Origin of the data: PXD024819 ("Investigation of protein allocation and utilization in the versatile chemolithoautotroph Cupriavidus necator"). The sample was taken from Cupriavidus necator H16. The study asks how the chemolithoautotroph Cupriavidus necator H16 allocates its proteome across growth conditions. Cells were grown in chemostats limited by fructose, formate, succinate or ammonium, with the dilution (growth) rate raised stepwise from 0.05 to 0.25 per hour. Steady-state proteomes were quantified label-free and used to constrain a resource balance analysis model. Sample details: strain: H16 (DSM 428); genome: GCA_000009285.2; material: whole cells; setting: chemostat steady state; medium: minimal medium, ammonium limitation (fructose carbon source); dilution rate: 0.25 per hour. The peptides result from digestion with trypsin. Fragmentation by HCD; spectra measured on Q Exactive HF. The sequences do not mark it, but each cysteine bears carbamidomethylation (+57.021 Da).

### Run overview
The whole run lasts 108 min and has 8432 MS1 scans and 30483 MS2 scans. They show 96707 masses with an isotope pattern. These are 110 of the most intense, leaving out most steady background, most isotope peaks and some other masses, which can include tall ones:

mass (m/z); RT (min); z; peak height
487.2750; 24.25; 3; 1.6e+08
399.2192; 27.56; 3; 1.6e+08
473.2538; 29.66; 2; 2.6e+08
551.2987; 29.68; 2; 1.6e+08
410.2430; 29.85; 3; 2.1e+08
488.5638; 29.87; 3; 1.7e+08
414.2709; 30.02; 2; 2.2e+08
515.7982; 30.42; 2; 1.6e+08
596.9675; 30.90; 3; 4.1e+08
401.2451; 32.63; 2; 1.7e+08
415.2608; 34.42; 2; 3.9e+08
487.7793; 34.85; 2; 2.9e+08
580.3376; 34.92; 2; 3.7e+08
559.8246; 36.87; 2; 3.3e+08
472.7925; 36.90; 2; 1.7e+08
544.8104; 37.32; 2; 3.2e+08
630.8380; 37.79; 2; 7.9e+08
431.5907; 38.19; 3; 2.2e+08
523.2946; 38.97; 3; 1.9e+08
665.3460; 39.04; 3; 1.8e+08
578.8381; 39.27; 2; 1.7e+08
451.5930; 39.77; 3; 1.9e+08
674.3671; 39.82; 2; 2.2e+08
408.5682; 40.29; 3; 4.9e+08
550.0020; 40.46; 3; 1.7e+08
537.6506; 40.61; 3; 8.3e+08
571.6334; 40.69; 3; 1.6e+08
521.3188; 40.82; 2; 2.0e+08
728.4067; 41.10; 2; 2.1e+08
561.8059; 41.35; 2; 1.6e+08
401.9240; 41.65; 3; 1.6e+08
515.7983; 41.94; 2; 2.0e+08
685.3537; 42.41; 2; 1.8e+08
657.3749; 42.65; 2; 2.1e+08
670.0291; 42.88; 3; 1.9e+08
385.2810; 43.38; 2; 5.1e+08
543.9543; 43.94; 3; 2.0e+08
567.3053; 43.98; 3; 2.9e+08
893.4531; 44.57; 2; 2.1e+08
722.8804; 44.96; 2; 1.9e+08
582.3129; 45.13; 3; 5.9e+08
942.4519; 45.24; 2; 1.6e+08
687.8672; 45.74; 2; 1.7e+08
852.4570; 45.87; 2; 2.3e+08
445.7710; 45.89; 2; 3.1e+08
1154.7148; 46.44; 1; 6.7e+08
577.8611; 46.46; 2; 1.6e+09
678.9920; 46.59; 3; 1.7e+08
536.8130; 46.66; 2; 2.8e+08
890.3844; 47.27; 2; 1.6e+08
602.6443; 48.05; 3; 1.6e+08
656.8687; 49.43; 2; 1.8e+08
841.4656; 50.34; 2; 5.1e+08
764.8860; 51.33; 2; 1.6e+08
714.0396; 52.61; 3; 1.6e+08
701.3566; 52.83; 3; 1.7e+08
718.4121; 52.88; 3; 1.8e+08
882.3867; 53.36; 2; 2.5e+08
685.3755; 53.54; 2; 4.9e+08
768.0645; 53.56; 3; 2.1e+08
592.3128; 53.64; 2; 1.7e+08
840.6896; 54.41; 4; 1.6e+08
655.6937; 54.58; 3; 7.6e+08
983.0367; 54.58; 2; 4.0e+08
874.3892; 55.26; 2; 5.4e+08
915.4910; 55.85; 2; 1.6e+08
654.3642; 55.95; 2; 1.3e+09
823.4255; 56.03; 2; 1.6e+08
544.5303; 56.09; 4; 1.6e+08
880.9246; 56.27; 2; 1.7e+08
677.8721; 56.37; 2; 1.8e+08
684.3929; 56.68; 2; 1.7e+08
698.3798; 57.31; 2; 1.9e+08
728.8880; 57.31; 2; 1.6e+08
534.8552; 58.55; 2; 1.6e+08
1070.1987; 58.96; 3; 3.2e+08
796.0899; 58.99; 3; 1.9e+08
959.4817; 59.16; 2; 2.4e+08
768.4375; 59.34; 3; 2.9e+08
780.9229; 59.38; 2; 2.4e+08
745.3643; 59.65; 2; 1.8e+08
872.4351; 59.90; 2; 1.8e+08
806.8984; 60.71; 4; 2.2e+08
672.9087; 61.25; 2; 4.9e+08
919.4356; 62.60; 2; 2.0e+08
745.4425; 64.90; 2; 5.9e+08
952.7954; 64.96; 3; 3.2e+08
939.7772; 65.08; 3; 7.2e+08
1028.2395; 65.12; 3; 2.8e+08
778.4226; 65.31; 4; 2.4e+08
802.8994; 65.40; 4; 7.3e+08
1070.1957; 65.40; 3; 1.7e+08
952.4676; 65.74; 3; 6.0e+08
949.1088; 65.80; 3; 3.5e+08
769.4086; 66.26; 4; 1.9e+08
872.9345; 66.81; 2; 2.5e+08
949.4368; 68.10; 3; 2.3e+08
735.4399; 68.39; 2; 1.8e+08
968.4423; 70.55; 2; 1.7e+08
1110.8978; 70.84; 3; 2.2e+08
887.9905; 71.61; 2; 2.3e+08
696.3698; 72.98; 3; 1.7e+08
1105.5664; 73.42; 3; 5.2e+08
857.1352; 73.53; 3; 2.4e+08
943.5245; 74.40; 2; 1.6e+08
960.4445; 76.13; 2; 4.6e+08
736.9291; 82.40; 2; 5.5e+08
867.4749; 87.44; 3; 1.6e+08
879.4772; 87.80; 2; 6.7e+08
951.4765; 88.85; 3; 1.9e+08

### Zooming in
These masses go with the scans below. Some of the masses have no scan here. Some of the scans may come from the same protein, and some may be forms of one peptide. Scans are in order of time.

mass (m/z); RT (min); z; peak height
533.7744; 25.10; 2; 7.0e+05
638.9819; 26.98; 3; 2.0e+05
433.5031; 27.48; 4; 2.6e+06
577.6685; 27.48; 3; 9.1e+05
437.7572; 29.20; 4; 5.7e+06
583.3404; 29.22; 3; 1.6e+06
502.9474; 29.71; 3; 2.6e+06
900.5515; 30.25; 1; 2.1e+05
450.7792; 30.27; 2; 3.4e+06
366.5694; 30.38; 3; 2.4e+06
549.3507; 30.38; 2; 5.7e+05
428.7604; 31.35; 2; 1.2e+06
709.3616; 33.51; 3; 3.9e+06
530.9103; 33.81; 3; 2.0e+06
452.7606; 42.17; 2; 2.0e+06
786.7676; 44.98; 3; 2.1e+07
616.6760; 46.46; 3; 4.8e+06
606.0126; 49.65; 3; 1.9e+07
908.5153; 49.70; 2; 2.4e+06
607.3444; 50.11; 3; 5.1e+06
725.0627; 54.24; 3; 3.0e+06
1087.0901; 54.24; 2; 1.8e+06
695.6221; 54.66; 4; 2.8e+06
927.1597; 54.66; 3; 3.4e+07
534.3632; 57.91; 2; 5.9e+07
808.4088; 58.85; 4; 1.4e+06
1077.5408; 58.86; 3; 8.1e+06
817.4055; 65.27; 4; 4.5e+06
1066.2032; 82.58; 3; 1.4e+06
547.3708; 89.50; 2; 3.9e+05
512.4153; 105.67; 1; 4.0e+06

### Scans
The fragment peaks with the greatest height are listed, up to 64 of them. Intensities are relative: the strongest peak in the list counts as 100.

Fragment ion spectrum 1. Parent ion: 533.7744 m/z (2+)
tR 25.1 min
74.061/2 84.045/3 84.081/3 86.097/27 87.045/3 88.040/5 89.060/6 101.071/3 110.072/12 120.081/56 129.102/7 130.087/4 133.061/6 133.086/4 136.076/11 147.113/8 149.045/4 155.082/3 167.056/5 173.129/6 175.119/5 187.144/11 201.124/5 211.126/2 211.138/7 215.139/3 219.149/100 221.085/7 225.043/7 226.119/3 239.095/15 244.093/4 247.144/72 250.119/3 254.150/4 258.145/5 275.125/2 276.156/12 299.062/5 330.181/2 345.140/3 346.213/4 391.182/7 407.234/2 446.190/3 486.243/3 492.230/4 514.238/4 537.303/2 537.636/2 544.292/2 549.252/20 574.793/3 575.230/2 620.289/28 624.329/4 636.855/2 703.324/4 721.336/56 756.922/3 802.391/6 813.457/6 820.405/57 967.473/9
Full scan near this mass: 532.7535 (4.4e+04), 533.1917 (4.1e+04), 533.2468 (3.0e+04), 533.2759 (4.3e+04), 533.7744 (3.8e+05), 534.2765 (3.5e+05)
Candidates:
1. VFVTAGTDEK, probability 0.99
Protein: NAD(P)H-quinone oxidoreductase (H16_A1046, Q0KCT3)
Assigned peaks:
m/z 219.149: a2
m/z 247.144: b2
m/z 820.405: y8
m/z 120.081: imm(F)
m/z 721.336: y7
m/z 620.289: y6
m/z 549.252: y5
m/z 276.156: y2
m/z 967.473: y9
m/z 147.113: y1
m/z 129.102: y1-H2O
m/z 391.182: y3
m/z 802.391: y8-H2O
m/z 173.129: int VT-CO
m/z 88.040: imm(D)
m/z 258.145: y2-H2O
m/z 201.124: int VT
m/z 130.087: y1-NH3
m/z 346.213: b3
m/z 492.230: y4
m/z 703.324: y7-H2O
m/z 84.045: imm(E-H2O)
m/z 84.081: imm(K-NH3)
m/z 345.140: int AGTD
m/z 74.061: imm(T)

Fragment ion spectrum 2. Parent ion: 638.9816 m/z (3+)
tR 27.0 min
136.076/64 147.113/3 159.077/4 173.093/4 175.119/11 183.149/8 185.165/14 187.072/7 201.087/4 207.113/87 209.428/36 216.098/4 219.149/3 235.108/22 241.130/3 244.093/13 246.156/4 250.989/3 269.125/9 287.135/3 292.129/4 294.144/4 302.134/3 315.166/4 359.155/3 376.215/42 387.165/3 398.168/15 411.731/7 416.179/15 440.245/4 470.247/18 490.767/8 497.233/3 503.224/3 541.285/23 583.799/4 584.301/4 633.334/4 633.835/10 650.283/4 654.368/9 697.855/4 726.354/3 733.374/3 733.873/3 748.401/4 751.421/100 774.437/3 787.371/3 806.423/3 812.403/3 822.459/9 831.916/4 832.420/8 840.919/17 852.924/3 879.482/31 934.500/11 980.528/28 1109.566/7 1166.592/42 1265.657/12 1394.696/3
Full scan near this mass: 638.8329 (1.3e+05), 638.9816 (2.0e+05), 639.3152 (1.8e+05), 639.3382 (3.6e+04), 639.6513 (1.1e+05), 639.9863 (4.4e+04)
Candidates:
1. AYGGTAEVGETGAPLASHAR, probability 0.99
Protein: Heat shock protein 33 (HSP33) (H16_A1191, Q0KCD9)
Assigned peaks:
m/z 751.421: y7
m/z 207.113: a2
m/z 136.076: imm(Y)
m/z 376.215: y7++
m/z 1166.592: y12
m/z 879.482: y9
m/z 980.528: y10
m/z 541.285: y5
m/z 235.108: b2
m/z 470.247: y4
m/z 840.919: y18++
m/z 1265.657: y13
m/z 175.119: y1
m/z 654.368: y6
m/z 822.459: y8
m/z 490.767: y10++
m/z 832.420: y18-H2O++ M+1
m/z 411.731: y8++
m/z 1109.566: y11
m/z 187.072: int GE
m/z 584.301: y12++ M+1
m/z 246.156: y2
m/z 583.799: y12++
m/z 216.098: int GGT
m/z 831.916: y18-H2O++
m/z 201.087: int AE
m/z 633.334: y13++
m/z 292.129: b3
m/z 173.093: int TA
m/z 650.283: b7
m/z 440.245: y9++
m/z 697.855: y14++
m/z 159.077: int GT
m/z 302.134: int TAE
m/z 733.873: y15++ M+1
m/z 733.374: y15++
m/z 287.135: int GGTA
m/z 812.403: y17++
m/z 1394.696: y14
m/z 359.155: int GTAE
m/z 503.224: b6-H2O

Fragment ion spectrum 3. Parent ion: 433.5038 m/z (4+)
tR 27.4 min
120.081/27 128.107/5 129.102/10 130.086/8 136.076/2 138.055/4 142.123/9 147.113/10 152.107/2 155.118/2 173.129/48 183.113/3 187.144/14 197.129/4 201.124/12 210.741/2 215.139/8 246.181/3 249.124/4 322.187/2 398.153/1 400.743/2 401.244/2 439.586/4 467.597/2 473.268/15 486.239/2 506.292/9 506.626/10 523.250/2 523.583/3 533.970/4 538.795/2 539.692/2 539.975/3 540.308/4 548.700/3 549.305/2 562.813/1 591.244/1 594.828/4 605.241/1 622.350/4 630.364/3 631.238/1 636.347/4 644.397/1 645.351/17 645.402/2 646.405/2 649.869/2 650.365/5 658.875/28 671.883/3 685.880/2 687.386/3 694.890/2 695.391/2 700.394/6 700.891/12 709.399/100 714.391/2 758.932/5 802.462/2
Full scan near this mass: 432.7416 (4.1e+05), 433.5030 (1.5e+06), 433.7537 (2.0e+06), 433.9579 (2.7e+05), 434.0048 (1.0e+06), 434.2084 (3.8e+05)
Candidates:
1. ITVTGSTLRPRPASFK, probability 0.99
Protein: NAD(P)H-quinone oxidoreductase (H16_A1046, Q0KCT3)
Assigned peaks:
m/z 709.399: y13++
m/z 173.129: int TV-CO
m/z 658.875: y12++
m/z 120.081: imm(F)
m/z 473.268: y13+++
m/z 187.144: a2
m/z 700.891: y13-NH3++
m/z 201.124: int TV
m/z 147.113: y1
m/z 506.626: y14+++ M+1
m/z 129.102: y1-H2O
m/z 506.292: y14+++
m/z 215.139: b2
m/z 130.086: y1-NH3
m/z 700.394: y13-H2O++
m/z 650.365: y12-NH3++
m/z 758.932: y14++
m/z 197.129: b2-H2O
m/z 439.586: y12+++
m/z 540.308: y15+++ M+1
m/z 183.113: int TV-H2O
m/z 630.364: y11++
m/z 539.975: y15+++
m/z 649.869: y12-H2O++
m/z 549.305: y5
m/z 802.462: y7

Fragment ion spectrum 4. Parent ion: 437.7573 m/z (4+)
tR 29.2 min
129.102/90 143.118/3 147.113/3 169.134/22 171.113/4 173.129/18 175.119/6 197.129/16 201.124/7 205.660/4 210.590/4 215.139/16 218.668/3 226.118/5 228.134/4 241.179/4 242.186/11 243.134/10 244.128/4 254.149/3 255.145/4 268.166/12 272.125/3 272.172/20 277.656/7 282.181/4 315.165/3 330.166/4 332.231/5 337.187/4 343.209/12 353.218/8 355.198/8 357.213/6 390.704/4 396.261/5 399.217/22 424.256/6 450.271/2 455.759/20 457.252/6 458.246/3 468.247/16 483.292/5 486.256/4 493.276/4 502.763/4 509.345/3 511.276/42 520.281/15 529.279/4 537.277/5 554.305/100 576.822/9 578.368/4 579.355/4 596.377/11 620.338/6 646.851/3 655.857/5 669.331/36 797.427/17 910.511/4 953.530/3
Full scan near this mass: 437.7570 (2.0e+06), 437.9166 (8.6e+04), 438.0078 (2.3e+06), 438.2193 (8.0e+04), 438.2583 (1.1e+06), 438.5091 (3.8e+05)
Candidates:
1. IKPVASLEIKDPNAPR, probability 0.99
Protein: Cytochrome c5 family protein (H16_A3614, Q0K5Q0)
Assigned peaks:
m/z 554.305: y5
m/z 511.276: y9-H2O++
m/z 669.331: y6
m/z 399.217: y7++
m/z 169.134: int PV-CO
m/z 455.759: y8++
m/z 272.172: y2
m/z 173.129: int SL-CO
m/z 797.427: y7
m/z 215.139: int LE-CO
m/z 197.129: int PV
m/z 520.281: y9++
m/z 268.166: int PVA
m/z 343.209: y3
m/z 242.186: b2
m/z 596.377: b6
m/z 243.134: int LE
m/z 576.822: y10++
m/z 355.198: int PVAS
m/z 277.656: y5++
m/z 201.124: int SL
m/z 175.119: y1
m/z 620.338: y11++
m/z 357.213: int IKD
m/z 457.252: y4
m/z 537.277: y5-NH3
m/z 655.857: y12++
m/z 396.261: int KPVA
m/z 486.256: int EIKD
m/z 330.166: int SLE
m/z 910.511: y8
m/z 244.128: int KD
m/z 255.145: y2-NH3
m/z 578.368: b6-H2O
m/z 579.355: b6-NH3
m/z 390.704: y7-NH3++
m/z 171.113: int VA
m/z 646.851: y12-H2O++
m/z 143.118: int VA-CO
m/z 509.345: b5

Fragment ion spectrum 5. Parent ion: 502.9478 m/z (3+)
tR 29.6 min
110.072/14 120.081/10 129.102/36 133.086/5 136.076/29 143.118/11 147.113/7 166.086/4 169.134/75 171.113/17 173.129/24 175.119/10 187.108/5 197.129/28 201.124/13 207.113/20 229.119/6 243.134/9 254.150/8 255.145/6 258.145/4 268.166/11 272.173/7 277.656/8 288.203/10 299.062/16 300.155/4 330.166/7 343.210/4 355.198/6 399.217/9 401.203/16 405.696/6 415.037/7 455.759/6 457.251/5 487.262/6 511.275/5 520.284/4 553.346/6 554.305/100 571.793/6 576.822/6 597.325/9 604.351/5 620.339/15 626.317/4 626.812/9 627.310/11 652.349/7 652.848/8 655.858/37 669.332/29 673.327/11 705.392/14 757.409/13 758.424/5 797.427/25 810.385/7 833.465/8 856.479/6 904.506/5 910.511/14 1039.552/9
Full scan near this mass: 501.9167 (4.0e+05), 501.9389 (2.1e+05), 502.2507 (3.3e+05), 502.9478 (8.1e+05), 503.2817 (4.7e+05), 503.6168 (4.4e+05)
Compared with scan 4, the neutral mass is about 241.18 Da lighter. Shared peaks include that scan's y7, y7++, y8, y8++, y9++, y10++, y11++ and y12++. Shifted by that mass: scan 4's b5 to 268.166 (b3 here), b6 to 355.198 (b4 here).
Candidates:
1. PVASLEIKDPNAPR, probability 0.99
Protein: Cytochrome c5 family protein (H16_A3614, Q0K5Q0)
Assigned peaks:
m/z 554.305: y5
m/z 169.134: a2
m/z 655.858: y12++
m/z 669.332: y6
m/z 197.129: b2
m/z 797.427: y7
m/z 173.129: int SL-CO
m/z 171.113: int VA
m/z 401.203: int ASLE
m/z 620.339: y11++
m/z 705.392: y13++
m/z 910.511: y8
m/z 201.124: int SL
m/z 143.118: int VA-CO
m/z 268.166: b3
m/z 175.119: y1
m/z 597.325: b6
m/z 1039.552: y9
m/z 399.217: y7++
m/z 243.134: int LE
m/z 277.656: y5++
m/z 330.166: int SLE
m/z 272.173: y2
m/z 576.822: y10++
m/z 355.198: b4
m/z 255.145: y2-NH3
m/z 455.759: y8++
m/z 457.251: y4
m/z 511.275: y9-H2O++
m/z 520.284: y9++
m/z 343.210: y3
m/z 258.145: int VAS

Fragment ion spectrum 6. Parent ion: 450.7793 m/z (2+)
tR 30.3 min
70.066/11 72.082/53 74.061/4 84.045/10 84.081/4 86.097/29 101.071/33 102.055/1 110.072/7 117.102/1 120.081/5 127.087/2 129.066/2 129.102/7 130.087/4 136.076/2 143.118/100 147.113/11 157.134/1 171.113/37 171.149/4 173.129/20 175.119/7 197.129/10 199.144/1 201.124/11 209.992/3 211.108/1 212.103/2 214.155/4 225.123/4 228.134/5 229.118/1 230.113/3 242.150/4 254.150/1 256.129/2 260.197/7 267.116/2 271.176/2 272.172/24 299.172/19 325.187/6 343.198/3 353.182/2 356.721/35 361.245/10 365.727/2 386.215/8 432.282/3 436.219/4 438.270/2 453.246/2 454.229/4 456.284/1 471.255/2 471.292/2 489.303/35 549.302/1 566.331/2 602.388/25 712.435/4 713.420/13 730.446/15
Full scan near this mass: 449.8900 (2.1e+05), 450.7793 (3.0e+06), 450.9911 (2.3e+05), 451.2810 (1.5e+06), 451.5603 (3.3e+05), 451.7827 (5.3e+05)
Candidates:
1. AVQLGATLK, probability 0.99
Protein: Heat shock protein 33 (HSP33) (H16_A1191, Q0KCD9)
Assigned peaks:
m/z 143.118: a2
m/z 72.082: imm(V)
m/z 171.113: b2
m/z 489.303: y5
m/z 356.721: y7-H2O++
m/z 101.071: imm(Q)
m/z 86.097: imm(L/I)
m/z 602.388: y6
m/z 299.172: b3
m/z 730.446: y7
m/z 713.420: y7-NH3
m/z 147.113: y1
m/z 361.245: y3
m/z 84.045: imm(Q-NH3)
m/z 129.102: y1-H2O
m/z 260.197: y2
m/z 228.134: int VQ
m/z 214.155: int QL-CO
m/z 84.081: imm(K-NH3)
m/z 74.061: imm(T)
m/z 712.435: y7-H2O
m/z 130.087: y1-NH3
m/z 242.150: int QL
m/z 343.198: int LGAT
m/z 432.282: y4
m/z 230.113: int GAT
m/z 365.727: y7++
m/z 212.103: int GAT-H2O
m/z 471.292: y5-H2O
m/z 129.066: int GA
m/z 271.176: a3

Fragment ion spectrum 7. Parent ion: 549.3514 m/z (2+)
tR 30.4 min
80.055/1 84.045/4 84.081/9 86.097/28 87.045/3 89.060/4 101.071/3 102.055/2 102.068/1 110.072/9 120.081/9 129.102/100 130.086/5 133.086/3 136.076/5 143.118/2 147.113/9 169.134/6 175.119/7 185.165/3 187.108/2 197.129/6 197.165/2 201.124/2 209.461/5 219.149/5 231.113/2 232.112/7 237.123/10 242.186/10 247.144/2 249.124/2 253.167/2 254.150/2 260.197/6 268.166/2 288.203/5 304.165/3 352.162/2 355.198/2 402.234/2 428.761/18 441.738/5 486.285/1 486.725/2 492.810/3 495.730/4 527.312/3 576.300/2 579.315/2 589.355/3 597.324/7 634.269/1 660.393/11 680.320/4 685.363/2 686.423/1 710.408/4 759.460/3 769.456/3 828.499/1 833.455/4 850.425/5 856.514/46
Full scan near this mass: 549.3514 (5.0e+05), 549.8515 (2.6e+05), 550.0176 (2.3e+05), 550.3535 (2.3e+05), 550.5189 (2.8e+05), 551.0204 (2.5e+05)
Relative to scan 4, the neutral mass is about 650.31 Da lighter. The peaks in common include that scan's b2. Shifted by that mass: that scan's y7 to 147.113 (y1 here), y8 to 260.197 (y2 here).
Candidates:
1. IKPVASLEIK, probability 0.99
Protein: Cytochrome c5 family protein (H16_A3614, Q0K5Q0)
Assigned peaks:
m/z 129.102: y1-H2O
m/z 856.514: y8
m/z 86.097: imm(L/I)
m/z 428.761: y8++
m/z 660.393: y6
m/z 242.186: b2
m/z 84.081: imm(K-NH3)
m/z 147.113: y1
m/z 597.324: int PVASLE
m/z 260.197: y2
m/z 130.086: y1-NH3
m/z 84.045: imm(E-H2O)
m/z 492.810: y9++
m/z 589.355: y5
m/z 759.460: y7
m/z 268.166: int PVA
m/z 102.055: imm(E)
m/z 355.198: int PVAS

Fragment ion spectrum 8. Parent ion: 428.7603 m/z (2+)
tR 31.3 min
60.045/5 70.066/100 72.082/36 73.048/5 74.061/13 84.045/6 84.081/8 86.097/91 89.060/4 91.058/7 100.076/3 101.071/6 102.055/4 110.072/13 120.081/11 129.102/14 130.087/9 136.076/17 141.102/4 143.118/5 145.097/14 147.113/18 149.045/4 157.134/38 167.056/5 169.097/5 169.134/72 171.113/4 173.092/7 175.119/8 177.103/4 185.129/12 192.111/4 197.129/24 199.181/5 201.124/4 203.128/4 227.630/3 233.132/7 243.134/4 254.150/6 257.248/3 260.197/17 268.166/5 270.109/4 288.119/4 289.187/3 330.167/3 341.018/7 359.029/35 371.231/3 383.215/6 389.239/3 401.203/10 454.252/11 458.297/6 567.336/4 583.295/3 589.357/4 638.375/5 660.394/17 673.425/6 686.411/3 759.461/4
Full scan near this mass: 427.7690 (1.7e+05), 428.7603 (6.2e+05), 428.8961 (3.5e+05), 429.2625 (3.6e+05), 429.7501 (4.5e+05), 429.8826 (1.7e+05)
Compared with scan 7, the neutral mass is about 241.18 Da lighter. Shared peaks include scan 7's y1, y2, y5, y6 and y7.
Candidates:
1. PVASLEIK, probability 0.99
Protein: Cytochrome c5 family protein (H16_A3614, Q0K5Q0)
Assigned peaks:
m/z 70.066: imm(P)
m/z 86.097: imm(L/I)
m/z 169.134: a2
m/z 72.082: imm(V)
m/z 197.129: b2
m/z 147.113: y1
m/z 260.197: y2
m/z 660.394: y6
m/z 129.102: y1-H2O
m/z 401.203: int ASLE
m/z 130.087: y1-NH3
m/z 84.081: imm(K-NH3)
m/z 84.045: imm(E-H2O)
m/z 60.045: imm(S)
m/z 268.166: b3
m/z 143.118: int VA-CO
m/z 102.055: imm(E)
m/z 759.461: y7
m/z 243.134: int LE
m/z 171.113: int VA
m/z 589.357: y5
m/z 201.124: int SL
m/z 371.231: y3-H2O
m/z 389.239: y3
m/z 330.167: int SLE

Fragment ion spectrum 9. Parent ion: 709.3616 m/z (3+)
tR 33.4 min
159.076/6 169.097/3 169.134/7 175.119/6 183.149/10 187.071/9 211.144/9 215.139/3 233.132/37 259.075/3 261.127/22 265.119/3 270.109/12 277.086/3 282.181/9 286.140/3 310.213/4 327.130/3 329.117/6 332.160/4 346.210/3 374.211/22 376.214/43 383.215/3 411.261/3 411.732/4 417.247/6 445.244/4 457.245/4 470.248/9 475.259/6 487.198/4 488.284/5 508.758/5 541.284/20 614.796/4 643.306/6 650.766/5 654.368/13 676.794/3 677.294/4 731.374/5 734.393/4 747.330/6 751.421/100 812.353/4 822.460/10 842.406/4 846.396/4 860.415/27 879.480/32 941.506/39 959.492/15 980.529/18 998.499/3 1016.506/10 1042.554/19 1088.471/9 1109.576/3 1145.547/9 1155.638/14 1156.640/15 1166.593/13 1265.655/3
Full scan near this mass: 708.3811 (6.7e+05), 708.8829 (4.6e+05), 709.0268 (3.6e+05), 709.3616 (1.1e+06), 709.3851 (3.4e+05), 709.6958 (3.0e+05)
Candidates:
1. LPAYGGTAEVGETGAPLASHAR at M+1, probability 0.98
Protein: Heat shock protein 33 (HSP33) (H16_A1191, Q0KCD9)
Assigned peaks:
m/z 751.421: y7
m/z 376.214: y7++
m/z 879.480: y9
m/z 860.415: b9
m/z 541.284: y5
m/z 980.529: y10
m/z 959.492: b10
m/z 1166.593: y12
m/z 654.368: y6
m/z 822.460: y8
m/z 183.149: a2
m/z 1016.506: b11
m/z 470.248: y4
m/z 211.144: b2
m/z 282.181: b3
m/z 1145.547: b12
m/z 187.071: int GE
m/z 175.119: y1
m/z 417.247: a4
m/z 159.076: int GT
m/z 731.374: b8
m/z 842.406: b9-H2O
m/z 411.732: y8++
m/z 332.160: int PAY
m/z 734.393: y7-NH3
m/z 445.244: b4
m/z 1265.655: y13
m/z 998.499: b11-H2O
m/z 169.097: int PA
m/z 383.215: y3
m/z 286.140: int EVG
m/z 1109.576: y11

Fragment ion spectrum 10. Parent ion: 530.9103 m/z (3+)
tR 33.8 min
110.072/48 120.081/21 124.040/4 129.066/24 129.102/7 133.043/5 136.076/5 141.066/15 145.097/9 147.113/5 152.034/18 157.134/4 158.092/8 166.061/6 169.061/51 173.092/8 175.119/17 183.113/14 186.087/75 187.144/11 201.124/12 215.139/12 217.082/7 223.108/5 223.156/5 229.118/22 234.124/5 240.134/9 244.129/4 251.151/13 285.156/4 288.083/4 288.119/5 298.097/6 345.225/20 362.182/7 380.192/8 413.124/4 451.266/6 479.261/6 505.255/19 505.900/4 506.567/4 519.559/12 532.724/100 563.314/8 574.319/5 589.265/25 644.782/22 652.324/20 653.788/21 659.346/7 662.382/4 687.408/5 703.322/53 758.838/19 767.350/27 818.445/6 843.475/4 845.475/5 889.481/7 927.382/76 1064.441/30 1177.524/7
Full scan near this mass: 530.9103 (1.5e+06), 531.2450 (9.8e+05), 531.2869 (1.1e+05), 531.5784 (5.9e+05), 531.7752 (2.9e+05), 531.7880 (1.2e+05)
Candidates:
1. GQVEIHCDFCGLR, probability 0.99
Protein: Heat shock protein 33 (HSP33) (H16_A1191, Q0KCD9)
Assigned peaks:
m/z 532.724: y8++
m/z 927.382: y7
m/z 186.087: b2
m/z 703.322: y11++
m/z 169.061: b2-NH3
m/z 110.072: imm(H)
m/z 1064.441: y8
m/z 767.350: y6
m/z 589.265: y9++
m/z 644.782: y10-H2O++
m/z 229.118: int VE
m/z 120.081: imm(F)
m/z 653.788: y10++
m/z 652.324: y5
m/z 345.225: y3
m/z 758.838: y12-NH3++
m/z 505.255: y4
m/z 175.119: y1
m/z 251.151: int IH
m/z 201.124: int VE-CO
m/z 380.192: int EIH
m/z 158.092: a2
m/z 362.182: int EIH-H2O
m/z 1177.524: y9
m/z 298.097: int HC
m/z 479.261: int VEIH
m/z 223.156: int IH-CO
m/z 133.043: imm(C(cam))
m/z 285.156: b3
m/z 413.124: int HCD

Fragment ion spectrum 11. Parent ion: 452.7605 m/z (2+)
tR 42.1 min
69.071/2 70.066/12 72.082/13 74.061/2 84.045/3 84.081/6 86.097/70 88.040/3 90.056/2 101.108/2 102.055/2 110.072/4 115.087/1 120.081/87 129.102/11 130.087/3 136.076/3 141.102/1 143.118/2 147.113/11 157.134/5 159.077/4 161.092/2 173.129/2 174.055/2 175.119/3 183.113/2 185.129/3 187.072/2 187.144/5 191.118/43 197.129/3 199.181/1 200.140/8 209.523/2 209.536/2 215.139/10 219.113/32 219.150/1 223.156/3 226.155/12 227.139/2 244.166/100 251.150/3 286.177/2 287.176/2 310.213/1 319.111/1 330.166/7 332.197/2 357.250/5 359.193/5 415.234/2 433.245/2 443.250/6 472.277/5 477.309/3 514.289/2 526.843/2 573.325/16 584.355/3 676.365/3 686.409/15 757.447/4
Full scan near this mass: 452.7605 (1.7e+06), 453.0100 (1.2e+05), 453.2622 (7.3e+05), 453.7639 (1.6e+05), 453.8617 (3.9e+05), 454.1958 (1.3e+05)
Candidates:
1. FAITLDPK, probability 0.99
Protein: Heat shock protein 33 (HSP33) (H16_A1191, Q0KCD9)
Assigned peaks:
m/z 244.166: y2
m/z 120.081: imm(F)
m/z 86.097: imm(L/I)
m/z 191.118: a2
m/z 219.113: b2
m/z 573.325: y5
m/z 686.409: y6
m/z 70.066: imm(P)
m/z 226.155: y2-H2O
m/z 129.102: y1-H2O
m/z 147.113: y1
m/z 215.139: int IT
m/z 330.166: int TLD
m/z 84.081: imm(K-NH3)
m/z 443.250: int ITLD
m/z 187.144: int IT-CO
m/z 359.193: y3
m/z 472.277: y4
m/z 157.134: int AI-CO
m/z 757.447: y7
m/z 88.040: imm(D)
m/z 130.087: y1-NH3
m/z 185.129: int AI
m/z 197.129: int IT-H2O
m/z 332.197: b3
m/z 74.061: imm(T)
m/z 101.108: imm(K)
m/z 433.245: b4
m/z 415.234: b4-H2O
m/z 286.177: int AIT
m/z 227.139: y2-NH3

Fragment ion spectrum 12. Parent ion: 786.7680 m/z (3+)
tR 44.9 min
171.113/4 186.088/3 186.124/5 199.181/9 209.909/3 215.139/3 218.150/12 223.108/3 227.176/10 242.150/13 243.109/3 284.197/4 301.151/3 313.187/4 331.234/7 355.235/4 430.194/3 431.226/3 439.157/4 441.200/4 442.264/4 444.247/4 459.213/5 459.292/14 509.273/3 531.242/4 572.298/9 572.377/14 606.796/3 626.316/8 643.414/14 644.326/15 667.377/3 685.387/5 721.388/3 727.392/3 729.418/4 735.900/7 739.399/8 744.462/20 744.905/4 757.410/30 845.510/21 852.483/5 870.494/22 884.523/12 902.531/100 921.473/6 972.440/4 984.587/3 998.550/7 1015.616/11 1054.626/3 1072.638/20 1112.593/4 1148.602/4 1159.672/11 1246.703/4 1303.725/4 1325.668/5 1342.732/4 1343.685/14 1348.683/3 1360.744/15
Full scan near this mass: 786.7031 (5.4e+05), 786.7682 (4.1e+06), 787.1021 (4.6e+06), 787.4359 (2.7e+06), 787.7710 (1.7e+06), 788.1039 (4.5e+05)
Candidates:
1. GKDETLLIQGGSSGIGTTAIQIAK, probability 0.99
Protein: NAD(P)H-quinone oxidoreductase (H16_A1046, Q0KCT3)
Assigned peaks:
m/z 902.531: y9
m/z 757.410: b7
m/z 870.494: b8
m/z 845.510: y8
m/z 1072.638: y11
m/z 744.462: y7
m/z 644.326: b6
m/z 1360.744: y15
m/z 643.414: y6
m/z 1343.685: b14
m/z 459.292: y4
m/z 572.377: y5
m/z 242.150: int IQ
m/z 218.150: y2
m/z 884.523: y9-H2O
m/z 1015.616: y10
m/z 1159.672: y12
m/z 227.176: int LL
m/z 199.181: int LL-CO
m/z 739.399: b7-H2O
m/z 626.316: b6-H2O
m/z 998.550: b9
m/z 331.234: y3
m/z 735.900: y16-H2O++
m/z 1325.668: b14-H2O
m/z 186.124: b2
m/z 852.483: b8-H2O
m/z 459.213: int DETL
m/z 171.113: int GI
m/z 1342.732: y15-H2O
m/z 1112.593: b11
m/z 729.418: a7
m/z 1303.725: y14
m/z 1246.703: y13
m/z 355.235: int LIQ
m/z 313.187: int AIQ
m/z 531.242: b5
m/z 442.264: y4-NH3
m/z 744.905: y16++
m/z 1054.626: y11-H2O
m/z 215.139: int TL
m/z 243.109: int QGG
m/z 186.088: int QG
m/z 430.194: b4
m/z 301.151: b3

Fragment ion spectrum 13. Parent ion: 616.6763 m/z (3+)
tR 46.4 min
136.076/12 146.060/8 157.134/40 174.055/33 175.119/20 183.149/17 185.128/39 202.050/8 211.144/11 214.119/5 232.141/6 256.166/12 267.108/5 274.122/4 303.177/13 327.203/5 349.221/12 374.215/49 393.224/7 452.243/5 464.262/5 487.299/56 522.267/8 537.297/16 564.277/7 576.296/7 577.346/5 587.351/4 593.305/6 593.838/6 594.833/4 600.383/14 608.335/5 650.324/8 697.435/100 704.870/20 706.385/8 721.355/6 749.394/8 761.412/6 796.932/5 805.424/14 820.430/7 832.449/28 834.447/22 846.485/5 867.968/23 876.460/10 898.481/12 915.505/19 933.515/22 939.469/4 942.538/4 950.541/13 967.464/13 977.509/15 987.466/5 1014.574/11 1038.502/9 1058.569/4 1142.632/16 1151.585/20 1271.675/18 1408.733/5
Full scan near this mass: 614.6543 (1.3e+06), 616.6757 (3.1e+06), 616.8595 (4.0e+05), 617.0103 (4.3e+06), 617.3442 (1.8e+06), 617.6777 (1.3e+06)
Candidates:
1. IAAALHEQVW(+31.99)PLLAAGR, probability 0.90
Protein: NAD(P)H-quinone oxidoreductase (H16_A1046, Q0KCT3)
Assigned peaks:
m/z 697.435: y7
m/z 487.299: y5
m/z 374.215: y4
m/z 157.134: a2
m/z 185.128: b2
m/z 832.449: y15++
m/z 867.968: y16++
m/z 834.447: b8
m/z 933.515: b9
m/z 175.119: y1
m/z 1151.585: b10
m/z 704.870: y12++
m/z 915.505: y8
m/z 1271.675: y11
m/z 183.149: int PL-CO
m/z 1142.632: y10
m/z 600.383: y6
m/z 303.177: y3
m/z 256.166: b3
m/z 349.221: y7++
m/z 898.481: y8-NH3
m/z 211.144: int PL
m/z 1014.574: y9
m/z 706.385: b7
m/z 393.224: int AALH
m/z 576.296: b10++
m/z 232.141: y2
m/z 761.412: y13++
m/z 796.932: y14++
m/z 267.108: int HE
m/z 327.203: b4
m/z 1408.733: y12
m/z 577.346: b6
m/z 214.119: int AAA

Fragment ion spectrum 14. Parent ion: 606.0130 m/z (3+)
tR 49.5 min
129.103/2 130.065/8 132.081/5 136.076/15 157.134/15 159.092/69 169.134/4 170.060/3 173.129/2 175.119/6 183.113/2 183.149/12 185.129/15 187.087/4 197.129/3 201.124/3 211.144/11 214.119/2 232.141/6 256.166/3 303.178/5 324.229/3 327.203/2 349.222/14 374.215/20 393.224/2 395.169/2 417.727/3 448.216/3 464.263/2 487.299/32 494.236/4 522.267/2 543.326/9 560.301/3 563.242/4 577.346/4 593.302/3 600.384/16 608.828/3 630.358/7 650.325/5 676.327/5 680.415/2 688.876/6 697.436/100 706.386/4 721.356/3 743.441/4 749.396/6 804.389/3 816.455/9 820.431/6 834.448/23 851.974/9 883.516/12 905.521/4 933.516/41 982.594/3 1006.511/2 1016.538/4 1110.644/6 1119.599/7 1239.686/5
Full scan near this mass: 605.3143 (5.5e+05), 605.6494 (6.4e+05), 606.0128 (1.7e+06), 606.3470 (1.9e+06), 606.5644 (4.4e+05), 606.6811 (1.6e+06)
Against scan 13, this peptide measures about 31.99 Da lighter. The peaks in common include scan 13's y1, y2, y3, y4, y5, y6, y7 and y7++. Shifted by that mass, divided by the ion's charge: that scan's b10 to 1119.599, b10++ to 560.301, y8 to 883.516, y10 to 1110.644, y11 to 1239.686.
Candidates:
1. IAAALHEQVWPLLAAGR, probability 0.99
Protein: NAD(P)H-quinone oxidoreductase (H16_A1046, Q0KCT3)
Assigned peaks:
m/z 697.436: y7
m/z 159.092: imm(W)
m/z 933.516: b9
m/z 487.299: y5
m/z 834.448: b8
m/z 374.215: y4
m/z 600.384: y6
m/z 157.134: a2
m/z 185.129: b2
m/z 349.222: y7++
m/z 883.516: y8
m/z 183.149: int PL-CO
m/z 211.144: int PL
m/z 851.974: y16++
m/z 816.455: y15++
m/z 1119.599: b10
m/z 175.119: y1
m/z 688.876: y12++
m/z 232.141: y2
m/z 1110.644: y10
m/z 1239.686: y11
m/z 303.178: y3
m/z 905.521: a9
m/z 706.386: b7
m/z 577.346: b6
m/z 494.236: int HEQV
m/z 256.166: b3
m/z 417.727: b8++
m/z 608.828: b11++
m/z 324.229: int PLL
m/z 560.301: b10++
m/z 214.119: int AAA
m/z 393.224: int AALH
m/z 327.203: b4
m/z 680.415: y7-NH3
m/z 395.169: int HEQ

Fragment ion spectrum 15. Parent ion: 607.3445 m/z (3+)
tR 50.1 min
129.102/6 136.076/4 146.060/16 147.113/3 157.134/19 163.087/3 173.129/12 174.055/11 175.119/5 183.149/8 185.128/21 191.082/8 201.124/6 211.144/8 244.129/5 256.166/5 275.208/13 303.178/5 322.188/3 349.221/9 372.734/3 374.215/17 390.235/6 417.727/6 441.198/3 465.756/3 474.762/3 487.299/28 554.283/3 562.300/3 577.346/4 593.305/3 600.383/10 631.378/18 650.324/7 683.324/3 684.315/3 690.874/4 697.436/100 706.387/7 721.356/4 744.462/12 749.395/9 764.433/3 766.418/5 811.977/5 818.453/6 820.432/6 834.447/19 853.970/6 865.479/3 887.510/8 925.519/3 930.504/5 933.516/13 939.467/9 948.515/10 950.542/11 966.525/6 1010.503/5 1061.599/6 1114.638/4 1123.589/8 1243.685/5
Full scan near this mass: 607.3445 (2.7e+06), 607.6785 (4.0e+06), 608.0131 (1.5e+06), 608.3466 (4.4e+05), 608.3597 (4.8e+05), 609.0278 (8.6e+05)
Against scan 14, this peptide measures about 3.99 Da heavier. The peaks in common include scan 14's b9, y1, y3, y4, y5, y6, y7 and y7++. Moved by the same mass, divided by the ion's charge: that scan's b10 to 1123.589, b10++ to 562.300, y8 to 887.510, y10 to 1114.638, y11 to 1243.685.
Candidates:
1. IAAALHEQVW(+3.99)PLLAAGR, probability 0.90
Protein: NAD(P)H-quinone oxidoreductase (H16_A1046, Q0KCT3)
Assigned peaks:
m/z 697.436: y7
m/z 487.299: y5
m/z 185.128: b2
m/z 834.447: b8
m/z 157.134: a2
m/z 374.215: y4
m/z 933.516: b9
m/z 600.383: y6
m/z 349.221: y7++
m/z 211.144: int PL
m/z 183.149: int PL-CO
m/z 1123.589: b10
m/z 887.510: y8
m/z 706.387: b7
m/z 417.727: b8++
m/z 853.970: y16++
m/z 818.453: y15++
m/z 175.119: y1
m/z 303.178: y3
m/z 256.166: b3
m/z 1243.685: y11
m/z 690.874: y12++
m/z 1114.638: y10
m/z 577.346: b6
m/z 322.188: int ALH
m/z 562.300: b10++

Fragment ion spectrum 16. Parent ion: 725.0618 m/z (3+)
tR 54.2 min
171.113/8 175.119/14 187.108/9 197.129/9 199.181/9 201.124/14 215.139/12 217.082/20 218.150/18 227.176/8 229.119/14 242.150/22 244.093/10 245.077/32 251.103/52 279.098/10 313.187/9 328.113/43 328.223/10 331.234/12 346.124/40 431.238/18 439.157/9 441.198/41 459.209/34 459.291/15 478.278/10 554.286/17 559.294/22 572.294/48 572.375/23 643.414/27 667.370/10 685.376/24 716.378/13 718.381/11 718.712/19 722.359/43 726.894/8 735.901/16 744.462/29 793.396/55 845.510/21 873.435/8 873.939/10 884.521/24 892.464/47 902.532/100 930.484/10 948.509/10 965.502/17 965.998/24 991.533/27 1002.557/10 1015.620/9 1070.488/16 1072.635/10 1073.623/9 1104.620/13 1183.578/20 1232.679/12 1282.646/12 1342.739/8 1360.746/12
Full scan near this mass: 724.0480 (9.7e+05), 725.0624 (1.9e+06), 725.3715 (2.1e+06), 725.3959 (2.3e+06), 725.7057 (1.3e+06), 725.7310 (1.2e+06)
Against scan 12, the neutral mass is about 185.12 Da lighter. The peaks in common include that scan's y5, y6, y7, y8, y9, y10, y11 and y15. Moved by the same mass: scan 12's b4 to 245.077 (b2 here), b5 to 346.124 (b3 here), b6 to 459.209 (b4 here), b7 to 572.294 (b5 here), b8 to 685.376 (b6 here).
Candidates:
1. DETLLIQGGSSGIGTTAIQIAK, probability 0.99
Protein: NAD(P)H-quinone oxidoreductase (H16_A1046, Q0KCT3)
Assigned peaks:
m/z 902.532: y9
m/z 572.294: b5
m/z 328.113: b3-H2O
m/z 441.198: b4-H2O
m/z 346.124: b3
m/z 459.209: b4
m/z 245.077: b2
m/z 744.462: y7
m/z 643.414: y6
m/z 685.376: b6
m/z 884.521: y9-H2O
m/z 572.375: y5
m/z 242.150: int IQ
m/z 845.510: y8
m/z 217.082: a2
m/z 218.150: y2
m/z 554.286: b5-H2O
m/z 735.901: y16-H2O++
m/z 459.291: y4
m/z 201.124: y2-NH3
m/z 1360.746: y15
m/z 215.139: int TL
m/z 331.234: y3
m/z 1072.635: y11
m/z 667.370: b6-H2O
m/z 328.223: int TLL
m/z 197.129: int TL-H2O
m/z 313.187: int AIQ
m/z 199.181: int LL-CO
m/z 1015.620: y10
m/z 171.113: int GI
m/z 1342.739: y15-H2O
m/z 227.176: int LL
Another precursor seems to contribute: DYNEALVHQIVVAYQANAR (3+), giving y1 175.119, b2 279.098, y4 431.238, y5 559.294, y6 722.359, y7 793.396, y8 892.464, y9 991.533, b9 1070.488, y10 1104.620, b10 1183.578, y11 1232.679, b11 1282.646

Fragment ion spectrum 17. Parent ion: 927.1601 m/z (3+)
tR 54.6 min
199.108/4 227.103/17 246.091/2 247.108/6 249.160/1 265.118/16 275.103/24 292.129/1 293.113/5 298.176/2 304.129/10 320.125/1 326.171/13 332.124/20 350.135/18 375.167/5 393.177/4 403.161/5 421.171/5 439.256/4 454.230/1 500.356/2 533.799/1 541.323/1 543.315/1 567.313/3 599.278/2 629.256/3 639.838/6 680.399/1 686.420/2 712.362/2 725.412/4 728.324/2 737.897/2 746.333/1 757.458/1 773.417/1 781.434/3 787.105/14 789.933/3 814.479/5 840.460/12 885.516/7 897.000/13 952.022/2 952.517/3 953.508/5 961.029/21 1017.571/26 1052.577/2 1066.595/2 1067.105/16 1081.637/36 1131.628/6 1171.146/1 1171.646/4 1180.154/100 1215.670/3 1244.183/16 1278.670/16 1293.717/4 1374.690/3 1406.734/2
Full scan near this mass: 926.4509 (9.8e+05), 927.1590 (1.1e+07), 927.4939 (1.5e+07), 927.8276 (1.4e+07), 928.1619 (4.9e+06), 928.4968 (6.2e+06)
Candidates:
1. EYGAPEVLQLTERPDPVAGAGEVLIR, probability 0.99
Protein: NAD(P)H-quinone oxidoreductase (H16_A1046, Q0KCT3)
Assigned peaks:
m/z 1180.154: y22++
m/z 1081.637: y11
m/z 1017.571: y19++
m/z 275.103: b2-H2O
m/z 961.029: y18++
m/z 332.124: b3-H2O
m/z 350.135: b3
m/z 227.103: int PE
m/z 265.118: a2
m/z 1067.105: y20++
m/z 1244.183: y24++
m/z 326.171: int PEV
m/z 897.000: y17++
m/z 840.460: y16++
m/z 885.516: y9
m/z 1131.628: y21++
m/z 403.161: b4-H2O
m/z 421.171: b4
m/z 293.113: b2
m/z 814.479: y8
m/z 393.177: a4
m/z 199.108: int PE-CO
m/z 1171.646: y22-NH3++
m/z 1293.717: y13
m/z 439.256: int PEVL
m/z 725.412: y14++
m/z 952.517: y18-NH3++
m/z 567.313: int PEVLQ
m/z 789.933: y15++
m/z 629.256: b6-H2O
m/z 1215.670: y23++
m/z 500.356: y4
m/z 686.420: y6
m/z 728.324: b7-H2O
m/z 952.022: y18-H2O++
m/z 746.333: b7
m/z 680.399: int PEVLQL
m/z 1171.146: y22-H2O++
m/z 292.129: int YGA
m/z 757.458: y7
m/z 541.323: y11++

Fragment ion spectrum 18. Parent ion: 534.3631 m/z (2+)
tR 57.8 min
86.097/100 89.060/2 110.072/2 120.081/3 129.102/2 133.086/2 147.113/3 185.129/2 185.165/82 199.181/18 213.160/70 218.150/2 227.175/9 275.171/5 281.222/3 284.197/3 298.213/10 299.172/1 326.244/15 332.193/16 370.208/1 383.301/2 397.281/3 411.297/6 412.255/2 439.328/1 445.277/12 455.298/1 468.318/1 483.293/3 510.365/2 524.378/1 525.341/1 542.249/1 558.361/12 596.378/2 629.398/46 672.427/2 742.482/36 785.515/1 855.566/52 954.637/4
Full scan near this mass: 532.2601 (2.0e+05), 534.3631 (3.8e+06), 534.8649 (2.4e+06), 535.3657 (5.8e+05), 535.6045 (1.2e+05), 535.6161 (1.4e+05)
Candidates:
1. IVIIALLGGAK, probability 0.99
Protein: NAD(P)H-quinone oxidoreductase (H16_A1046, Q0KCT3)
Assigned peaks:
m/z 86.097: imm(L/I)
m/z 185.165: a2
m/z 213.160: b2
m/z 855.566: y9
m/z 629.398: y7
m/z 742.482: y8
m/z 199.181: int II-CO
m/z 332.193: y4
m/z 326.244: b3
m/z 558.361: y6
m/z 445.277: y5
m/z 298.213: int IIA
m/z 227.175: int II
m/z 411.297: int IIAL
m/z 275.171: y3
m/z 954.637: y10
m/z 397.281: int VIIA
m/z 147.113: y1
m/z 284.197: int LLG
m/z 510.365: b5
m/z 185.129: int IA
m/z 129.102: y1-H2O
m/z 218.150: y2
m/z 299.172: int LGGA
m/z 439.328: b4

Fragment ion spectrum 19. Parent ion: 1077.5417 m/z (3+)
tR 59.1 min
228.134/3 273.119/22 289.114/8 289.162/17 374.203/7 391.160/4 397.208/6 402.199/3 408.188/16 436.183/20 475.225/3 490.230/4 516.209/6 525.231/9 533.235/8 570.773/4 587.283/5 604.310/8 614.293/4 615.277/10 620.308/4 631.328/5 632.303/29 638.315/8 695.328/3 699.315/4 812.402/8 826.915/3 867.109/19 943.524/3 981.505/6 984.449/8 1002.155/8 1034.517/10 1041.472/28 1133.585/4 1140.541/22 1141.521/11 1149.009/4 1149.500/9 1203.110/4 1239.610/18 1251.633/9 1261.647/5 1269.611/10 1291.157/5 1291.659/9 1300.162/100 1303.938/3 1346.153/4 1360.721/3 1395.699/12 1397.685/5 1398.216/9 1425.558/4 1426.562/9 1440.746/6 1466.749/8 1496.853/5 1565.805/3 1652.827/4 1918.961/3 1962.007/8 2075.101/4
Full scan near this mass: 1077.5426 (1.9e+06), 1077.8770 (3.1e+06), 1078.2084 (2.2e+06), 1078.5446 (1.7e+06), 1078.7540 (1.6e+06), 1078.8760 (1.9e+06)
Candidates:
1. TGNYPVPPGASDLPGLEVAGVVVGGDLSHADNR, probability 0.99
Protein: NAD(P)H-quinone oxidoreductase (H16_A1046, Q0KCT3)
Assigned peaks:
m/z 1300.162: y27++
m/z 632.303: b6
m/z 1041.472: y10
m/z 1140.541: y11
m/z 273.119: b3
m/z 436.183: b4
m/z 1239.610: y12
m/z 289.162: y2
m/z 408.188: a4
m/z 1395.699: y14
m/z 615.277: b6-NH3
m/z 1269.611: b13
m/z 525.231: int PPGASD
m/z 1398.216: y29++
m/z 1251.633: y26++
m/z 1291.659: y27-H2O++ M+1
m/z 604.310: a6
m/z 812.402: y7
m/z 984.449: y9
m/z 1962.007: y20
m/z 533.235: b5
m/z 981.505: y20++
m/z 516.209: b5-NH3
m/z 397.208: int PGLE
m/z 1291.157: y27-H2O++
m/z 620.308: y12++
m/z 1203.110: y25++
m/z 2075.101: y21
m/z 699.315: y6
m/z 614.293: b6-H2O
m/z 570.773: y11++
m/z 228.134: int VAG
m/z 475.225: y4
m/z 1565.805: y16

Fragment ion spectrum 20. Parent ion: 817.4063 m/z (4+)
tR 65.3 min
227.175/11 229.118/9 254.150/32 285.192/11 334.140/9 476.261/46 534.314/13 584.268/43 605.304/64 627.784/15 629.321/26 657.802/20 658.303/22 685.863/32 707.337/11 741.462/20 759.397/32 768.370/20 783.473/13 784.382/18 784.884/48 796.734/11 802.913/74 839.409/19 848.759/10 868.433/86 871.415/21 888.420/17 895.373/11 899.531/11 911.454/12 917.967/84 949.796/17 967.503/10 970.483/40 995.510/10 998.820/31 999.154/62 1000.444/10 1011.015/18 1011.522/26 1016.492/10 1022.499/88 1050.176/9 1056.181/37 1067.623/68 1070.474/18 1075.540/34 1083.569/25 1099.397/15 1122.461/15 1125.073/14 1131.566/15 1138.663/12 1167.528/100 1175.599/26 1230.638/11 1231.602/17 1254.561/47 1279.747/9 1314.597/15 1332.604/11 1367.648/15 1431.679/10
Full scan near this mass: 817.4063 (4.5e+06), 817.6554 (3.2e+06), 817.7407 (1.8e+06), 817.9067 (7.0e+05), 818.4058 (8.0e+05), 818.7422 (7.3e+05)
Candidates: no peptide assigned

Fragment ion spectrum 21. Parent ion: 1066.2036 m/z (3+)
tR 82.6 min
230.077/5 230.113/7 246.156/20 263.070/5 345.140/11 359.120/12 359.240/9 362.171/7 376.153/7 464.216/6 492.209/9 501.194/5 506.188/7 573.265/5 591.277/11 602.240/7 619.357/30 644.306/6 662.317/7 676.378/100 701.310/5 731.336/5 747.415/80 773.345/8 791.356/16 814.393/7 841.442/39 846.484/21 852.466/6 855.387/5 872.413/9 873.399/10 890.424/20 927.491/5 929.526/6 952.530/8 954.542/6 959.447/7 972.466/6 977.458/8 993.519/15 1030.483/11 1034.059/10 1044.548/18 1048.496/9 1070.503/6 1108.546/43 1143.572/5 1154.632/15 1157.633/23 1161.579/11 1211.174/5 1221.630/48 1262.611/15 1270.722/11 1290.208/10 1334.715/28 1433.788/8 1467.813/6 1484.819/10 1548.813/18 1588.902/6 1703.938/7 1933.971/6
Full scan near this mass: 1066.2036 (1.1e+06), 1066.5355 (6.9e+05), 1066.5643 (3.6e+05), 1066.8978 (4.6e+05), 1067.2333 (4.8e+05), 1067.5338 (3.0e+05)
Candidates:
1. TQDFVAEVSALTGGN(+0.98)GVDVILDM(+15.99)VAGPYLAR at M+1, probability 0.90
Protein: NAD(P)H-quinone oxidoreductase (H16_A1046, Q0KCT3)
Assigned peaks:
m/z 676.378: y6
m/z 747.415: y7
m/z 1221.630: y11
m/z 1108.546: y10
m/z 619.357: y5
m/z 1334.715: y12
m/z 1157.633: y11-CH4SO
m/z 846.484: y8
m/z 890.424: b8
m/z 246.156: y2
m/z 1044.548: y10-CH4SO
m/z 1548.813: y14
m/z 791.356: b7
m/z 993.519: y9
m/z 345.140: b3
m/z 1270.722: y12-CH4SO
m/z 591.277: b5
m/z 1161.579: b11
m/z 1030.483: b10-H2O
m/z 873.399: b8-NH3
m/z 1484.819: y14-CH4SO
m/z 492.209: b4
m/z 872.413: b8-H2O
m/z 359.240: y3
m/z 1048.496: b10
m/z 773.345: b7-H2O
m/z 1433.788: y13
m/z 977.458: b9
m/z 230.113: b2
m/z 376.153: int LDM(+15.99)
m/z 662.317: b6
m/z 362.171: int DFV
m/z 959.447: b9-H2O
m/z 644.306: b6-H2O
m/z 929.526: y9-CH4SO
m/z 1933.971: y19
m/z 464.216: a4
m/z 573.265: b5-H2O
m/z 230.077: int GGN(+0.98)
m/z 263.070: int DM(+15.99)
m/z 1143.572: b11-H2O

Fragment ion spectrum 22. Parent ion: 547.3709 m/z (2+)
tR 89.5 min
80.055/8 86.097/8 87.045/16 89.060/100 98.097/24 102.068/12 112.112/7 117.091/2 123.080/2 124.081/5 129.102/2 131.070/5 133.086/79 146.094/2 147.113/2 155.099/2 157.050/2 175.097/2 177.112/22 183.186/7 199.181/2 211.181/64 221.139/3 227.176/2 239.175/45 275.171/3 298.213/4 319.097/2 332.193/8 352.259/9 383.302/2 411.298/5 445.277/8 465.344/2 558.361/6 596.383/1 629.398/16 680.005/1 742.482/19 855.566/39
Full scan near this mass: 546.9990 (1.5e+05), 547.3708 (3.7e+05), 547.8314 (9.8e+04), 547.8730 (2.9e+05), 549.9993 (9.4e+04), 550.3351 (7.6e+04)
Against scan 18, the neutral mass is about 26.02 Da heavier. Shared peaks include that scan's y1, y3, y4, y5, y6, y7, y8 and y9. Shifted by that mass: scan 18's b2 to 239.175, b3 to 352.259, b4 to 465.344.
Candidates:
1. (+26.02)-IVIIALLGGAK, probability 0.80
Protein: NAD(P)H-quinone oxidoreductase (H16_A1046, Q0KCT3), if the peptide is right
Assigned peaks:
m/z 211.181: a2
m/z 239.175: b2
m/z 855.566: y9
m/z 742.482: y8
m/z 629.398: y7
m/z 352.259: b3
m/z 86.097: imm(L/I)
m/z 332.193: y4
m/z 445.277: y5
m/z 112.112: a1
m/z 558.361: y6
m/z 411.298: int IIAL
m/z 298.213: int IIA
m/z 275.171: y3
m/z 199.181: int II-CO
m/z 129.102: y1-H2O
m/z 147.113: y1
m/z 465.344: b4
m/z 227.176: int II

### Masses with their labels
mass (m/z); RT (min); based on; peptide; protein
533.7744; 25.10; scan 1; VFVTAGTDEK; NAD(P)H-quinone oxidoreductase (Q0KCT3)
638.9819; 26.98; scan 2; AYGGTAEVGETGAPLASHAR; Heat shock protein 33 (HSP33) (Q0KCD9)
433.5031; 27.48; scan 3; ITVTGSTLRPRPASFK; NAD(P)H-quinone oxidoreductase (Q0KCT3)
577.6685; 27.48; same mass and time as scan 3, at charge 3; ITVTGSTLRPRPASFK; NAD(P)H-quinone oxidoreductase (Q0KCT3)
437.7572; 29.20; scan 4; IKPVASLEIKDPNAPR; Cytochrome c5 family protein (Q0K5Q0)
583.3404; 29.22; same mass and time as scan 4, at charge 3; IKPVASLEIKDPNAPR; Cytochrome c5 family protein (Q0K5Q0)
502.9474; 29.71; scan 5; PVASLEIKDPNAPR; Cytochrome c5 family protein (Q0K5Q0)
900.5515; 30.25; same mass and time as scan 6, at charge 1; AVQLGATLK; Heat shock protein 33 (HSP33) (Q0KCD9)
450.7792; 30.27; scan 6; AVQLGATLK; Heat shock protein 33 (HSP33) (Q0KCD9)
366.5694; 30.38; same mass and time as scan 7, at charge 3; IKPVASLEIK; Cytochrome c5 family protein (Q0K5Q0)
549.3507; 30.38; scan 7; IKPVASLEIK; Cytochrome c5 family protein (Q0K5Q0)
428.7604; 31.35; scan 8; PVASLEIK; Cytochrome c5 family protein (Q0K5Q0)
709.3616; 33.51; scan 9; LPAYGGTAEVGETGAPLASHAR at M+1; Heat shock protein 33 (HSP33) (Q0KCD9)
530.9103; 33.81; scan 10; GQVEIHCDFCGLR; Heat shock protein 33 (HSP33) (Q0KCD9)
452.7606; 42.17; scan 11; FAITLDPK; Heat shock protein 33 (HSP33) (Q0KCD9)
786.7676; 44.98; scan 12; GKDETLLIQGGSSGIGTTAIQIAK; NAD(P)H-quinone oxidoreductase (Q0KCT3)
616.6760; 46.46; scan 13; IAAALHEQVW(+31.99)PLLAAGR; NAD(P)H-quinone oxidoreductase (Q0KCT3)
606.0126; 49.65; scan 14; IAAALHEQVWPLLAAGR; NAD(P)H-quinone oxidoreductase (Q0KCT3)
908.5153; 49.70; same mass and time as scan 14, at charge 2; IAAALHEQVWPLLAAGR; NAD(P)H-quinone oxidoreductase (Q0KCT3)
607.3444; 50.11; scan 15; IAAALHEQVW(+3.99)PLLAAGR; NAD(P)H-quinone oxidoreductase (Q0KCT3)
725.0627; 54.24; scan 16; DETLLIQGGSSGIGTTAIQIAK; NAD(P)H-quinone oxidoreductase (Q0KCT3)
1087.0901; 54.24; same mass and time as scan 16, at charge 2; DETLLIQGGSSGIGTTAIQIAK; NAD(P)H-quinone oxidoreductase (Q0KCT3)
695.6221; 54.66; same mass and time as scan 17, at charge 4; EYGAPEVLQLTERPDPVAGAGEVLIR; NAD(P)H-quinone oxidoreductase (Q0KCT3)
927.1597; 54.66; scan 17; EYGAPEVLQLTERPDPVAGAGEVLIR; NAD(P)H-quinone oxidoreductase (Q0KCT3)
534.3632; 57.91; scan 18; IVIIALLGGAK; NAD(P)H-quinone oxidoreductase (Q0KCT3)
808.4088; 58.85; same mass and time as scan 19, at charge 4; TGNYPVPPGASDLPGLEVAGVVVGGDLSHADNR; NAD(P)H-quinone oxidoreductase (Q0KCT3)
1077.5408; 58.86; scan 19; TGNYPVPPGASDLPGLEVAGVVVGGDLSHADNR; NAD(P)H-quinone oxidoreductase (Q0KCT3)
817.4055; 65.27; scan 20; unknown; -
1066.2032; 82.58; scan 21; TQDFVAEVSALTGGN(+0.98)GVDVILDM(+15.99)VAGPYLAR at M+1; NAD(P)H-quinone oxidoreductase (Q0KCT3)
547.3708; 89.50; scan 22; (+26.02)-IVIIALLGGAK (uncertain); NAD(P)H-quinone oxidoreductase (Q0KCT3), if the peptide is right
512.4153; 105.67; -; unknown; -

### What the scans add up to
- Scans 1, 3, 12, 13, 14, 15, 16, 17, 18, 19 and 21: 9 peptides of NAD(P)H-quinone oxidoreductase (H16_A1046, Q0KCT3). These scans cover residues 8-33, 48-80, 147-170, 176-185, 202-232, 243-253, 266-281 and 284-300 of its 334 residues. Scan 22 may belong here too.
- Scans 2, 6, 9, 10 and 11: 5 peptides of Heat shock protein 33 (HSP33) (H16_A1191, Q0KCD9). These scans cover residues 121-128, 188-209, 219-227 and 292-304 of its 333 residues.
- Scans 4, 5, 7 and 8: 4 peptides of Cytochrome c5 family protein (H16_A3614, Q0K5Q0). These scans cover residues 64-79 of its 297 residues.